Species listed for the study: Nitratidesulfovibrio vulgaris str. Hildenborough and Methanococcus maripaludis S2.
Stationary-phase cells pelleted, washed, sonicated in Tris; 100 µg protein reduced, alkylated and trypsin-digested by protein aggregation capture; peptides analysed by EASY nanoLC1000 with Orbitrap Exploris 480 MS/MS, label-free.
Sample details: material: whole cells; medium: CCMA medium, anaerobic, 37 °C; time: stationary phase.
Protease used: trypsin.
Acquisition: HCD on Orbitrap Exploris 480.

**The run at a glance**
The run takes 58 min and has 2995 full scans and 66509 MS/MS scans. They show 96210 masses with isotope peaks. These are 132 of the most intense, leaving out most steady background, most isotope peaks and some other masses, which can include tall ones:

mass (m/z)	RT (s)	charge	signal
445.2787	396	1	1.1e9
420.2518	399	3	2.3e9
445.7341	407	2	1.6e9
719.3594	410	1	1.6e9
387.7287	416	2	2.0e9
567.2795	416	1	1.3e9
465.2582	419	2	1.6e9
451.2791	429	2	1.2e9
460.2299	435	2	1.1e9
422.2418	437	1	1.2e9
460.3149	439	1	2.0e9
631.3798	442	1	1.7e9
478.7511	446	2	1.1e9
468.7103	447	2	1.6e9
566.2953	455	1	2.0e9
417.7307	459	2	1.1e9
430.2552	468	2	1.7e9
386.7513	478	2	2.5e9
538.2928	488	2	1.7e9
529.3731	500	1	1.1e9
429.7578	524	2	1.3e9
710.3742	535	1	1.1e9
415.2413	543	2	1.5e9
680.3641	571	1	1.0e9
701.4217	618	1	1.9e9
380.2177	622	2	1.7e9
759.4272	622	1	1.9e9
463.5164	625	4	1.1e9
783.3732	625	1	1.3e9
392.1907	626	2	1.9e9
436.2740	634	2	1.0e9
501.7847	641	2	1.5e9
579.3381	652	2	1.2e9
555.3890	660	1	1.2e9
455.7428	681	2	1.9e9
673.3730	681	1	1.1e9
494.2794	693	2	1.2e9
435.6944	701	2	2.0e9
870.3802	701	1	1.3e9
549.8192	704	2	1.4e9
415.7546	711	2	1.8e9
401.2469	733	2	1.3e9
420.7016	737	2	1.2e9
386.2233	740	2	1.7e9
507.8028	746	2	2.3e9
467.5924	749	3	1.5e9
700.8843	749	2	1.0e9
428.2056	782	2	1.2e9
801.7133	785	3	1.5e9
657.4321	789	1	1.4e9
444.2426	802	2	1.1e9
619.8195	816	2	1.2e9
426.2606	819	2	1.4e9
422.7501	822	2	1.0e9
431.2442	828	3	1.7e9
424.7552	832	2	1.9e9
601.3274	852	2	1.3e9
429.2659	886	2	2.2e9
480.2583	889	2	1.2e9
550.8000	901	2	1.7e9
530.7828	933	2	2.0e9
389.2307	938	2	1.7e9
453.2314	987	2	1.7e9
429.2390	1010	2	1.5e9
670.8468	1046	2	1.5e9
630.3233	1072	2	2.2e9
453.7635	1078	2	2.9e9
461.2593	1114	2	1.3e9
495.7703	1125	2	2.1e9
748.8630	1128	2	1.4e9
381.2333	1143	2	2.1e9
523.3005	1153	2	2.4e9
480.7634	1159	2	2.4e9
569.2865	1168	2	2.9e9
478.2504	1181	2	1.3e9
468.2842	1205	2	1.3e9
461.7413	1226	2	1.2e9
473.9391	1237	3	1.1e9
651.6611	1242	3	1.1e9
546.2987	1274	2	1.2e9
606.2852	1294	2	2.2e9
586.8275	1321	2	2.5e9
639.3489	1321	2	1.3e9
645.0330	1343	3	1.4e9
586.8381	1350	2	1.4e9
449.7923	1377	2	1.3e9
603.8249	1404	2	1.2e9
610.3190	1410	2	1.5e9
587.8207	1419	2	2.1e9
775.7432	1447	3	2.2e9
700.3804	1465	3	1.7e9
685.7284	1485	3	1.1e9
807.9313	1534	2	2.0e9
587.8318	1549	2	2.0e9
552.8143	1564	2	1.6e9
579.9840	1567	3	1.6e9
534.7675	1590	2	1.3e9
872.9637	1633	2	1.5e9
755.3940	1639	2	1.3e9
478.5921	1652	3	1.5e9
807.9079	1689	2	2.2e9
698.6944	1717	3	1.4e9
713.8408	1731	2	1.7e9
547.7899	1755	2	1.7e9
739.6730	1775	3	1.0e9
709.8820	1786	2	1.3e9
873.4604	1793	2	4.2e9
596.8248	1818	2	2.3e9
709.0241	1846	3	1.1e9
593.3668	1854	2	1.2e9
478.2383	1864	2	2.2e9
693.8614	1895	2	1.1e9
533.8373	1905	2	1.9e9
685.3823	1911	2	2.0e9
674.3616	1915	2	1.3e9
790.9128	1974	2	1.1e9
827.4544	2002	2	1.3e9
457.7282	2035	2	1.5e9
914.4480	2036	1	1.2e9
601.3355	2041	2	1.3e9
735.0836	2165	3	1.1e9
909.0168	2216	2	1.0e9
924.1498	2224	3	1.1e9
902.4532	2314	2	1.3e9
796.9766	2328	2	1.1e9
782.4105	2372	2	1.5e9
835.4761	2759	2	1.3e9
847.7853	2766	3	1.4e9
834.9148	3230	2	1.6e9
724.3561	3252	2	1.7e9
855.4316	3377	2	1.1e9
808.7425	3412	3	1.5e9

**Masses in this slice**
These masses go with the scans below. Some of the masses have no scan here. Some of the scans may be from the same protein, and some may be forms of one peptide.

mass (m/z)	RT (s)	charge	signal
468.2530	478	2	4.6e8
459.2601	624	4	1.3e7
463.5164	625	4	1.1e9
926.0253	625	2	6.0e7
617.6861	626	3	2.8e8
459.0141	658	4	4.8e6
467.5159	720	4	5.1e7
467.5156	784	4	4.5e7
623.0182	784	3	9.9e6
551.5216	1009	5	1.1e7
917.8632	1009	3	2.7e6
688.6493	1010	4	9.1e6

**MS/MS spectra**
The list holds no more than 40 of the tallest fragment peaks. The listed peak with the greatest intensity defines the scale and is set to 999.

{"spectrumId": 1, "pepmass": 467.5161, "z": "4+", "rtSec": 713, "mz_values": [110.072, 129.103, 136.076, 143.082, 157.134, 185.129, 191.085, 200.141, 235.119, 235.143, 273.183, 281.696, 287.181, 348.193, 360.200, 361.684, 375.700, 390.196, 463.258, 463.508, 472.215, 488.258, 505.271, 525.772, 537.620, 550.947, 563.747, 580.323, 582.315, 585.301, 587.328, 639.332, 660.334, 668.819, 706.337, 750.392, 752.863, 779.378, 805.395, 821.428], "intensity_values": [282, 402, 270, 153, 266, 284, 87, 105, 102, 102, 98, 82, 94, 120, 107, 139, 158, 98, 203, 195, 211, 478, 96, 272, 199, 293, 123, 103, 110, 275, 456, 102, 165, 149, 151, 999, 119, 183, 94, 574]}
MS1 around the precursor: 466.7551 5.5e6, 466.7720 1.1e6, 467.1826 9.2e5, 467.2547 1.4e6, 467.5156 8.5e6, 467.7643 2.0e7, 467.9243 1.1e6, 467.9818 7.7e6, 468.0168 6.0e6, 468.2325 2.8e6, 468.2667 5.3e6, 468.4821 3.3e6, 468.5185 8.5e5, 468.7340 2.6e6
Possible identities: {"KKPHVNIGTIGHIDH[Oxidation]GK": "70%"}
Protein: Elongation factor Tu (tuf, Q727D5, Nitratidesulfovibrio vulgaris), if the peptide is right
Fragment ions: [(110.072, "imm. H"), (129.103, "b2(2+)"), (287.181, "b5-17(2+)"), (361.684, "y6(2+)"), (390.196, "y7(2+)"), (463.258, "p-17(4+)"), (463.508, "p-17(4+) 13C"), (472.215, "y4"), (488.258, "y9-18(2+)"), (505.271, "y14(3+)"), (525.772, "y10(2+)"), (537.620, "y15(3+)"), (580.323, "y16(3+)"), (582.315, "y11(2+)"), (585.301, "y5"), (639.332, "y12(2+)"), (779.378, "y7")]

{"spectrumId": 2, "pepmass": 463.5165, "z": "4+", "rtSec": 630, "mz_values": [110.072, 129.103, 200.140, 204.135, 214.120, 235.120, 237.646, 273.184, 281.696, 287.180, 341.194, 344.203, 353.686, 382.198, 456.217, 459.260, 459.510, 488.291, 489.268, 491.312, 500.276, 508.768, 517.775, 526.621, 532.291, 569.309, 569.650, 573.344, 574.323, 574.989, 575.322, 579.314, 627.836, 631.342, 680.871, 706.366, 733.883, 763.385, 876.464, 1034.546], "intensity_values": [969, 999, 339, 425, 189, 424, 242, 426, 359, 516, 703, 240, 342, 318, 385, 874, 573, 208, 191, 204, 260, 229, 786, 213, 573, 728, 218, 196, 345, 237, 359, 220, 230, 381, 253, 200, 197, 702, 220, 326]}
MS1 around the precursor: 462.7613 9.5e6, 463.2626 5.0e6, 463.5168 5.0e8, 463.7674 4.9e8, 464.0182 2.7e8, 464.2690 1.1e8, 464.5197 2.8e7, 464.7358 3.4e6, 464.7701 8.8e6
Possible identities: {"KKPHVNIGTIGHIDHGK": "99%"}
Protein: Elongation factor Tu (tuf, Q727D5, Nitratidesulfovibrio vulgaris)
Fragment ions: [(110.072, "imm. H"), (129.103, "b2(2+)"), (204.135, "y2"), (214.120, "internal VN"), (235.120, "internal PH"), (237.646, "b4-17(2+)"), (287.180, "b5-17(2+)"), (341.194, "y3"), (344.203, "b6-17(2+)"), (353.686, "y6(2+)"), (382.198, "y7(2+)"), (456.217, "y4"), (459.260, "p-17(4+)"), (459.510, "p-17(4+) 13C"), (488.291, "b9(2+)"), (489.268, "y9(2+)"), (491.312, "b4"), (508.768, "y10-18(2+)"), (517.775, "y10(2+)"), (532.291, "y15(3+)"), (569.309, "y5"), (573.344, "b11(2+)"), (574.323, "y11(2+)"), (574.989, "y16(3+)"), (575.322, "y16(3+) 13C"), (631.342, "y12(2+)"), (680.871, "y13(2+)"), (706.366, "y6"), (763.385, "y7"), (876.464, "y8"), (1034.546, "y10")]

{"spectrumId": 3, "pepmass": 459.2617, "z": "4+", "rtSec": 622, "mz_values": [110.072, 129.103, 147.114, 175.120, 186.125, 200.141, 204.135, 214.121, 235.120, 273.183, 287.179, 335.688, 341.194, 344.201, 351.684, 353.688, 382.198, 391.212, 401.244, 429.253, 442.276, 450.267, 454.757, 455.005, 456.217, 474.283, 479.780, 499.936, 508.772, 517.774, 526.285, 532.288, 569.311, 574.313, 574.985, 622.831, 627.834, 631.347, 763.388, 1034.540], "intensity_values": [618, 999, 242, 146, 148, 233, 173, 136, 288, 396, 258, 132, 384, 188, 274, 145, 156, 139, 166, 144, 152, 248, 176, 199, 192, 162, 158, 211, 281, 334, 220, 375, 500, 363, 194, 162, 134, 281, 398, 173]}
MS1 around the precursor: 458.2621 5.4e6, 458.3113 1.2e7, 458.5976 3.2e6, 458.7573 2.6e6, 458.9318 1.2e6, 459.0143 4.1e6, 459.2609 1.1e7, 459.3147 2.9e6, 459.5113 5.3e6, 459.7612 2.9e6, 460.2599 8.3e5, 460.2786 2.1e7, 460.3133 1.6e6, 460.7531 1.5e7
Possible identities: unknown

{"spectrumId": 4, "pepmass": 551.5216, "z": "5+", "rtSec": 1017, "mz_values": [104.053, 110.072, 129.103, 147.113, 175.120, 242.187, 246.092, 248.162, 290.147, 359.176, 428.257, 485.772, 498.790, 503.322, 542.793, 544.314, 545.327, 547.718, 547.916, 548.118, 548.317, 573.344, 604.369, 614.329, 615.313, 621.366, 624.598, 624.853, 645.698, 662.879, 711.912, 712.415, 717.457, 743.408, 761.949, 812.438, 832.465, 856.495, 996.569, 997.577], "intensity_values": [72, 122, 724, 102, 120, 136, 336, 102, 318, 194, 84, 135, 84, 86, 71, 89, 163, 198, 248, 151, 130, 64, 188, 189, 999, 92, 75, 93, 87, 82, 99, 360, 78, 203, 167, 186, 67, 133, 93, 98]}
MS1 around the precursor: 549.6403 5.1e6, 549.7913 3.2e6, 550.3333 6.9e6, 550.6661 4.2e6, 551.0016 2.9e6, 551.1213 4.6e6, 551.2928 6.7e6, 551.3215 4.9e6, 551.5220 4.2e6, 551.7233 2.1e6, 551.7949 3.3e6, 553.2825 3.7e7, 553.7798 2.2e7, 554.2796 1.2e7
Possible identities: {"KKPHVNIGTIGHIDHGKTTLTAAITK isolated at M+2": "65%", "KKPHVN[Deamidated]IGTIGHIDHGKTTLTAAITK isolated at M+1": "25%"}
Either deamidation, or the instrument picked a heavier isotope.
Protein: Elongation factor Tu (tuf, Q727D5, Nitratidesulfovibrio vulgaris)
Fragment ions for the leading candidate: [(110.072, "imm. H"), (129.103, "b2(2+)"), (147.113, "y1"), (248.162, "y2"), (428.257, "b12(3+)"), (503.322, "y5"), (547.718, "p-17(5+)"), (547.916, "p-17(5+) 13C"), (548.118, "p-17(5+) 13C2"), (548.317, "p-17(5+) 13C3"), (573.344, "b11(2+)"), (604.369, "y6"), (621.366, "y12(2+)"), (645.698, "y19(3+)"), (717.457, "y7"), (832.465, "y16(2+)")]

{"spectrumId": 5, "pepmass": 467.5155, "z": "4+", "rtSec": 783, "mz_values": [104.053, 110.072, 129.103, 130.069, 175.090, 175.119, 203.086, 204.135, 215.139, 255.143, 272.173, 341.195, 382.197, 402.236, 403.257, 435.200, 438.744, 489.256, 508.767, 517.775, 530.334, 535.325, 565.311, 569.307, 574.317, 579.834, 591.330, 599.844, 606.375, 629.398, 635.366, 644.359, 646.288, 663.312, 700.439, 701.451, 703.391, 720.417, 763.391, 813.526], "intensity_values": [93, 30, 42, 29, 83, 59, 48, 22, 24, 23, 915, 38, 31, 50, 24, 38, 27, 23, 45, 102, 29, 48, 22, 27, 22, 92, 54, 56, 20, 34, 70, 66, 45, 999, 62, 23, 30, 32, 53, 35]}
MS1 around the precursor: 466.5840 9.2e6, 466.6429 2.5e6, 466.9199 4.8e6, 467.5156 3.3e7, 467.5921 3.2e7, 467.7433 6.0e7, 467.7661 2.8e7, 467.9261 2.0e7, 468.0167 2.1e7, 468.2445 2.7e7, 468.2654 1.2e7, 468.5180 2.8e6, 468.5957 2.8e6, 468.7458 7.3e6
Against scan 2, the neutral mass is about 16.00 Da heavier. Shared peaks include that scan's b2(2+), y2, y3, y5, y7, y7(2+), y10(2+) and y11(2+).
Possible identities: {"KKPH[Oxidation]VNIGTIGHIDHGK": "60%", "KKP[Oxidation]HVNIGTIGHIDHGK": "15%"}
The site of the modification is ambiguous.
Protein: Elongation factor Tu (tuf, Q727D5, Nitratidesulfovibrio vulgaris), if the peptide is right
Fragment ions for the leading candidate: [(110.072, "imm. H"), (129.103, "b2(2+)"), (204.135, "y2"), (341.195, "y3"), (382.197, "y7(2+)"), (438.744, "y8(2+)"), (508.767, "y10-18(2+)"), (517.775, "y10(2+)"), (565.311, "y11-18(2+)"), (569.307, "y5"), (574.317, "y11(2+)"), (606.375, "b5"), (703.391, "b6-17"), (720.417, "b6"), (763.391, "y7")]

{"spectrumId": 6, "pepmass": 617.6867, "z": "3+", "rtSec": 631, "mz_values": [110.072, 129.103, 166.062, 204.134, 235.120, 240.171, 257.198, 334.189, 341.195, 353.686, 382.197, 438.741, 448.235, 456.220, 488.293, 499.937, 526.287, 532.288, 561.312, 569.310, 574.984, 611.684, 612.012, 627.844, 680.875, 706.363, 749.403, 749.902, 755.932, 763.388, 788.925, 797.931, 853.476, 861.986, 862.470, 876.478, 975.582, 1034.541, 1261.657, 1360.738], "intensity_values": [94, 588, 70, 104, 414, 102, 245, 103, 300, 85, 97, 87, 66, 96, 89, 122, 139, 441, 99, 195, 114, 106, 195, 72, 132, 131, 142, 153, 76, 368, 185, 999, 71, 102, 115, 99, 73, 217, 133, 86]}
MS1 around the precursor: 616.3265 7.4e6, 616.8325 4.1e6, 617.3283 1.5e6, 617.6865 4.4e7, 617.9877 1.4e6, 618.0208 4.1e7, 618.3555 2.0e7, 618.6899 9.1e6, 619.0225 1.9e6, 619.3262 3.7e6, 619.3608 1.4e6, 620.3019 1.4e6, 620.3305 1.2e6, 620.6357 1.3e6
The same neutral mass as scan 2, in a different charge state and at about the same time. Recurring here: scan 2's y6(2+), y7, y7(2+), y8, y10, y13(2+), y15(3+) and y16(3+).
Possible identities: {"KKPHVNIGTIGHIDHGK": "99%"}
Protein: Elongation factor Tu (tuf, Q727D5, Nitratidesulfovibrio vulgaris)
Fragment ions: [(110.072, "imm. H"), (129.103, "b2(2+)"), (204.134, "y2"), (235.120, "internal PH"), (240.171, "b2-17"), (257.198, "b2"), (334.189, "internal PHV"), (341.195, "y3"), (353.686, "y6(2+)"), (382.197, "y7(2+)"), (438.741, "y8(2+)"), (448.235, "internal PHVN"), (456.220, "y4"), (488.293, "b9(2+)"), (499.937, "y14(3+)"), (532.288, "y15(3+)"), (569.310, "y5"), (574.984, "y16(3+)"), (611.684, "p-18(3+)"), (612.012, "p-17(3+)"), (680.875, "y13(2+)"), (706.363, "y6"), (749.403, "y14(2+)"), (749.902, "y14(2+) 13C"), (755.932, "b14(2+)"), (763.388, "y7"), (788.925, "y15-18(2+)"), (797.931, "y15(2+)"), (861.986, "y16(2+)"), (876.478, "y8"), (975.582, "b9"), (1034.541, "y10"), (1261.657, "y12"), (1360.738, "y13")]

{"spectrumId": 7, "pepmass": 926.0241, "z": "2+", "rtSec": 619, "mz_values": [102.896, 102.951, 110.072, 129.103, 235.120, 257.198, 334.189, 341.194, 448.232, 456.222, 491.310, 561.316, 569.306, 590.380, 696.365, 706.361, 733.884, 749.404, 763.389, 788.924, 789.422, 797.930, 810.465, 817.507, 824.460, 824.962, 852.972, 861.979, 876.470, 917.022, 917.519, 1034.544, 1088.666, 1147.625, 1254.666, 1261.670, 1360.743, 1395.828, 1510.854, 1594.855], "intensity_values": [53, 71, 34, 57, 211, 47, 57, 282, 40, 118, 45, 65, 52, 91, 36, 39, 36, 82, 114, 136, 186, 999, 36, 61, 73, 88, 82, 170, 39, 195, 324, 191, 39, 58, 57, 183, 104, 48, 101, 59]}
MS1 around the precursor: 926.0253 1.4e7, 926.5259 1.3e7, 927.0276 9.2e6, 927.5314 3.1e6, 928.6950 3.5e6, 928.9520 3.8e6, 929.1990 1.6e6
The same neutral mass as scan 2, at another charge and at about the same time. Recurring here: that scan's b4, y3, y4, y5, y6, y7, y8 and y10.
Possible identities: {"KKPHVNIGTIGHIDHGK": "99%"}
Protein: Elongation factor Tu (tuf, Q727D5, Nitratidesulfovibrio vulgaris)
Fragment ions: [(110.072, "imm. H"), (129.103, "y1-18"), (235.120, "internal PH"), (257.198, "b2"), (334.189, "internal PHV"), (341.194, "y3"), (448.232, "internal PHVN"), (456.222, "y4"), (491.310, "b4"), (561.316, "internal PHVNI"), (569.306, "y5"), (590.380, "b5"), (706.361, "y6"), (749.404, "y14(2+)"), (763.389, "y7"), (788.924, "y15-18(2+)"), (789.422, "y15-17(2+)"), (797.930, "y15(2+)"), (817.507, "b7"), (824.460, "b15(2+)"), (824.962, "b15(2+) 13C"), (852.972, "b16(2+)"), (861.979, "y16(2+)"), (876.470, "y8"), (917.022, "p-18(2+)"), (917.519, "p-17(2+)"), (1034.544, "y10"), (1088.666, "b10"), (1147.625, "y11"), (1261.670, "y12"), (1360.743, "y13"), (1395.828, "b13"), (1510.854, "b14"), (1594.855, "y15")]

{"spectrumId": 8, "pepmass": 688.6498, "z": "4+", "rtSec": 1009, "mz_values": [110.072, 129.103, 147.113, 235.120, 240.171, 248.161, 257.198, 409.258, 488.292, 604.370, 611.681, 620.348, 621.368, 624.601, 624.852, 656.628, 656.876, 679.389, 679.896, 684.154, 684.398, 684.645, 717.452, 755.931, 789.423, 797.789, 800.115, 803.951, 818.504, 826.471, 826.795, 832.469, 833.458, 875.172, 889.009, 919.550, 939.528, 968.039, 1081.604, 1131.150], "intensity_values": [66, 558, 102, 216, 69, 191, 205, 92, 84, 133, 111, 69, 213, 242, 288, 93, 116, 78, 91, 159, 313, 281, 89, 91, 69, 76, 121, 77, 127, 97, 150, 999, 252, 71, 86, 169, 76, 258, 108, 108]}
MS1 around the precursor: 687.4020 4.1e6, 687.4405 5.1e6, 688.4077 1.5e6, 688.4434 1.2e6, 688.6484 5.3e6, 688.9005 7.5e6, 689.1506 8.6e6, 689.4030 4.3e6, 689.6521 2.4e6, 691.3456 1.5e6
Against scan 6, this peptide measures about 900.53 Da heavier. Shared peaks include that scan's b2, b2(2+), b9(2+) and b14(2+). Shifted by that mass, divided by the ion's charge: scan 6's y6(2+) to 803.951 (y15(2+) here), y7(2+) to 832.469 (y16(2+) here), y8(2+) to 889.009 (y17(2+) here), y13(2+) to 1131.150 (y22(2+) here), y14(3+) to 800.115 (y23(3+) here).
Possible identities: {"KKPHVNIGTIGHIDHGKTTLTAAITK": "99%"}
Protein: Elongation factor Tu (tuf, Q727D5, Nitratidesulfovibrio vulgaris)
Fragment ions: [(110.072, "imm. H"), (129.103, "b2(2+)"), (147.113, "y1"), (235.120, "internal PH"), (240.171, "b2-17"), (248.161, "y2"), (257.198, "b2"), (409.258, "b7(2+)"), (488.292, "b9(2+)"), (604.370, "y6"), (611.681, "b17(3+)"), (621.368, "y12(2+)"), (624.601, "y24(4+)"), (624.852, "y24(4+) 13C"), (656.628, "y25(4+)"), (656.876, "y25(4+) 13C"), (684.154, "p-18(4+)"), (684.398, "p-17(4+)"), (684.645, "p-17(4+) 13C"), (717.452, "y7"), (755.931, "b14(2+)"), (797.789, "b23(3+)"), (800.115, "y23(3+)"), (803.951, "y15(2+)"), (818.504, "y8"), (832.469, "y16(2+)"), (875.172, "y25(3+)"), (889.009, "y17(2+)"), (919.550, "y9"), (939.528, "y18(2+)"), (968.039, "y19(2+)"), (1081.604, "y21(2+)"), (1131.150, "y22(2+)")]

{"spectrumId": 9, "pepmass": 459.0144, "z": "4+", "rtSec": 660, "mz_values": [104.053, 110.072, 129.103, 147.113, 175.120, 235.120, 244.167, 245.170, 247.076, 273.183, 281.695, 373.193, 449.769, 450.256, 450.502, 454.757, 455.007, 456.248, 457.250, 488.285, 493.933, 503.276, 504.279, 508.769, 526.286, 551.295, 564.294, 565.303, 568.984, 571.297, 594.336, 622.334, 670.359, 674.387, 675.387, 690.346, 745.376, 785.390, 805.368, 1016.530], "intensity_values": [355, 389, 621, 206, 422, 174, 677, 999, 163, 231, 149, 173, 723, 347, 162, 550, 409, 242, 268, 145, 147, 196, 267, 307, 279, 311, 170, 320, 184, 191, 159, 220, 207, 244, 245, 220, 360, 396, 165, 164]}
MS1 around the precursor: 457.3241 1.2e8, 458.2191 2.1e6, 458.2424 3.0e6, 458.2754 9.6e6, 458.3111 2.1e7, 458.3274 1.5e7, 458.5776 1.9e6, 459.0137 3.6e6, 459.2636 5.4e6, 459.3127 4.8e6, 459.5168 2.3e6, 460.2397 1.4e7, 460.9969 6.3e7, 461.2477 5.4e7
Compared with scan 7, this peptide measures about 18.01 Da lighter. Shifted by that mass: scan 7's y5 to 551.295, y7 to 745.376, y10 to 1016.530.
Possible identities: {"KKPHVNIGTIGHID[Dehydrated]HGK": "85%"}
Protein: Elongation factor Tu (tuf, Q727D5, Nitratidesulfovibrio vulgaris)
Fragment ions: [(110.072, "imm. H"), (129.103, "b2(2+)"), (147.113, "y1"), (373.193, "y7(2+)"), (454.757, "p-17(4+)"), (455.007, "p-17(4+) 13C"), (493.933, "y14(3+)"), (508.769, "y10(2+)"), (526.286, "y15(3+)"), (551.295, "y5"), (568.984, "y16(3+)"), (622.334, "y12(2+)"), (745.376, "y7"), (1016.530, "y10")]

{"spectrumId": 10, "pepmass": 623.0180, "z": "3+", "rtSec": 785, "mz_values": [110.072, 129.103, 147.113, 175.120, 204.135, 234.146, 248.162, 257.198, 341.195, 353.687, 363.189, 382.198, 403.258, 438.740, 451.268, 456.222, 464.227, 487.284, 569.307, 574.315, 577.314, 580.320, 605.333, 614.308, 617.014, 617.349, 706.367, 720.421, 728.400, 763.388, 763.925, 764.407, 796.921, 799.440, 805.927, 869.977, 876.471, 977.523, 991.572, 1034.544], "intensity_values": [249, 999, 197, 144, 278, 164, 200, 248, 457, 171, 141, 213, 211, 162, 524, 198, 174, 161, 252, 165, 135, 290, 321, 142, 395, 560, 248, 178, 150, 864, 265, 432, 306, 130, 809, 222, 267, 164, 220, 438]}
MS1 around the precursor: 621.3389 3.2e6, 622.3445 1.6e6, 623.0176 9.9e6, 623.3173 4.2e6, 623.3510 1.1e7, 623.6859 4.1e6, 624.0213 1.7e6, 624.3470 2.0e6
Against scan 6, this peptide measures about 15.99 Da heavier. The peaks in common include scan 6's y5, y6, y6(2+), y7, y7(2+), y8, y8(2+) and y10. Shifted by that mass, divided by the ion's charge: that scan's b9 to 991.572, b14(2+) to 763.925, y15(2+) to 805.927, y16(2+) to 869.977, y16(3+) to 580.320.
Possible identities: {"KKPH[Oxidation]VNIGTIGHIDHGK": "60%", "KKP[Oxidation]HVNIGTIGHIDHGK": "15%"}
The site of the modification is ambiguous.
Protein: Elongation factor Tu (tuf, Q727D5, Nitratidesulfovibrio vulgaris), if the peptide is right
Fragment ions for the leading candidate: [(110.072, "imm. H"), (129.103, "b2(2+)"), (147.113, "y1"), (204.135, "y2"), (257.198, "b2"), (341.195, "y3"), (353.687, "y6(2+)"), (382.198, "y7(2+)"), (438.740, "y8(2+)"), (456.222, "y4"), (464.227, "internal PH[Oxidation]VN"), (487.284, "b9-18(2+)"), (569.307, "y5"), (574.315, "y11(2+)"), (577.314, "internal PH[Oxidation]VNI"), (580.320, "y16(3+)"), (617.014, "p-18(3+)"), (617.349, "p-18(3+) 13C"), (706.367, "y6"), (720.421, "b6"), (763.388, "y7"), (763.925, "b14(2+)"), (796.921, "y15-18(2+)"), (805.927, "y15(2+)"), (869.977, "y16(2+)"), (876.471, "y8"), (977.523, "y9"), (991.572, "b9"), (1034.544, "y10")]

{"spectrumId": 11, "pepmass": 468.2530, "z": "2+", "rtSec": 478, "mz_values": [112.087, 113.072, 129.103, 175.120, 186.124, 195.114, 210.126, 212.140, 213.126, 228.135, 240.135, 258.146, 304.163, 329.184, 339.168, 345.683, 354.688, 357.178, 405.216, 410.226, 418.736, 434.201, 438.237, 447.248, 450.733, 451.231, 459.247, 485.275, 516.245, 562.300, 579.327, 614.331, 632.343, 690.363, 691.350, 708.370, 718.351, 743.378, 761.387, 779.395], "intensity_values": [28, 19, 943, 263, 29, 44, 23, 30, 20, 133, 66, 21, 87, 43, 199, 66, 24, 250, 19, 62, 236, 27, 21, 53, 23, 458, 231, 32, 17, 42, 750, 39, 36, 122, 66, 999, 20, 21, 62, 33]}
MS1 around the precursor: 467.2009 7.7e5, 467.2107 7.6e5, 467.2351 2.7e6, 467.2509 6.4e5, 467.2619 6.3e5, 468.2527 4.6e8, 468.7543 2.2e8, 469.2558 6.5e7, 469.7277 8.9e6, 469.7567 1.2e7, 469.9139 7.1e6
Possible identities: {"[Acetyl]-GKEKFER": "80%", "GK[Acetyl]EKFER": "15%"}
The site of the modification is ambiguous.
Protein: Elongation factor Tu (tuf, Q727D5, Nitratidesulfovibrio vulgaris)
Fragment ions for the leading candidate: [(112.087, "imm. R-17"), (175.120, "y1"), (210.126, "b2-18"), (228.135, "b2"), (240.135, "internal KE-18"), (258.146, "internal KE"), (304.163, "y2"), (329.184, "a3"), (339.168, "b3-18"), (345.683, "y5-18(2+)"), (354.688, "y5(2+)"), (357.178, "b3"), (405.216, "internal EKF"), (410.226, "y6-17(2+)"), (418.736, "y6(2+)"), (434.201, "y3-17"), (451.231, "y3"), (459.247, "p-18(2+)"), (485.275, "b4"), (562.300, "y4-17"), (579.327, "y4"), (614.331, "b5-18"), (632.343, "b5"), (690.363, "y5-18"), (691.350, "y5-17"), (708.370, "y5"), (743.378, "b6-18"), (761.387, "b6")]

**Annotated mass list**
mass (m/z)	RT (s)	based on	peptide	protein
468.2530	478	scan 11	[Acetyl]-GKEKFER (site uncertain)	tuf
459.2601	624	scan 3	unknown	-
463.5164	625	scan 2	KKPHVNIGTIGHIDHGK	tuf
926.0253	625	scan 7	KKPHVNIGTIGHIDHGK	tuf
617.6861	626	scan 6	KKPHVNIGTIGHIDHGK	tuf
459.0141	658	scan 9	KKPHVNIGTIGHID[Dehydrated]HGK	tuf
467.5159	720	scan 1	KKPHVNIGTIGHIDH[Oxidation]GK (uncertain)	tuf, if the peptide is right
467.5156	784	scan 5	KKPH[Oxidation]VNIGTIGHIDHGK (uncertain)	tuf, if the peptide is right
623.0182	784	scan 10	KKPH[Oxidation]VNIGTIGHIDHGK (uncertain)	tuf, if the peptide is right
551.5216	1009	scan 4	KKPHVNIGTIGHIDHGKTTLTAAITK isolated at M+2 (uncertain)	tuf
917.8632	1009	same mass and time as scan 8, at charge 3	KKPHVNIGTIGHIDHGKTTLTAAITK	tuf
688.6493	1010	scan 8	KKPHVNIGTIGHIDHGKTTLTAAITK	tuf

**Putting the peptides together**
- Scans 2, 4, 6, 7, 8, 9 and 11: 3 peptides of Elongation factor Tu (tuf, Q727D5, Nitratidesulfovibrio vulgaris). These scans cover residues 2-34 of its 397 residues. Scans 1, 5 and 10 may belong here too.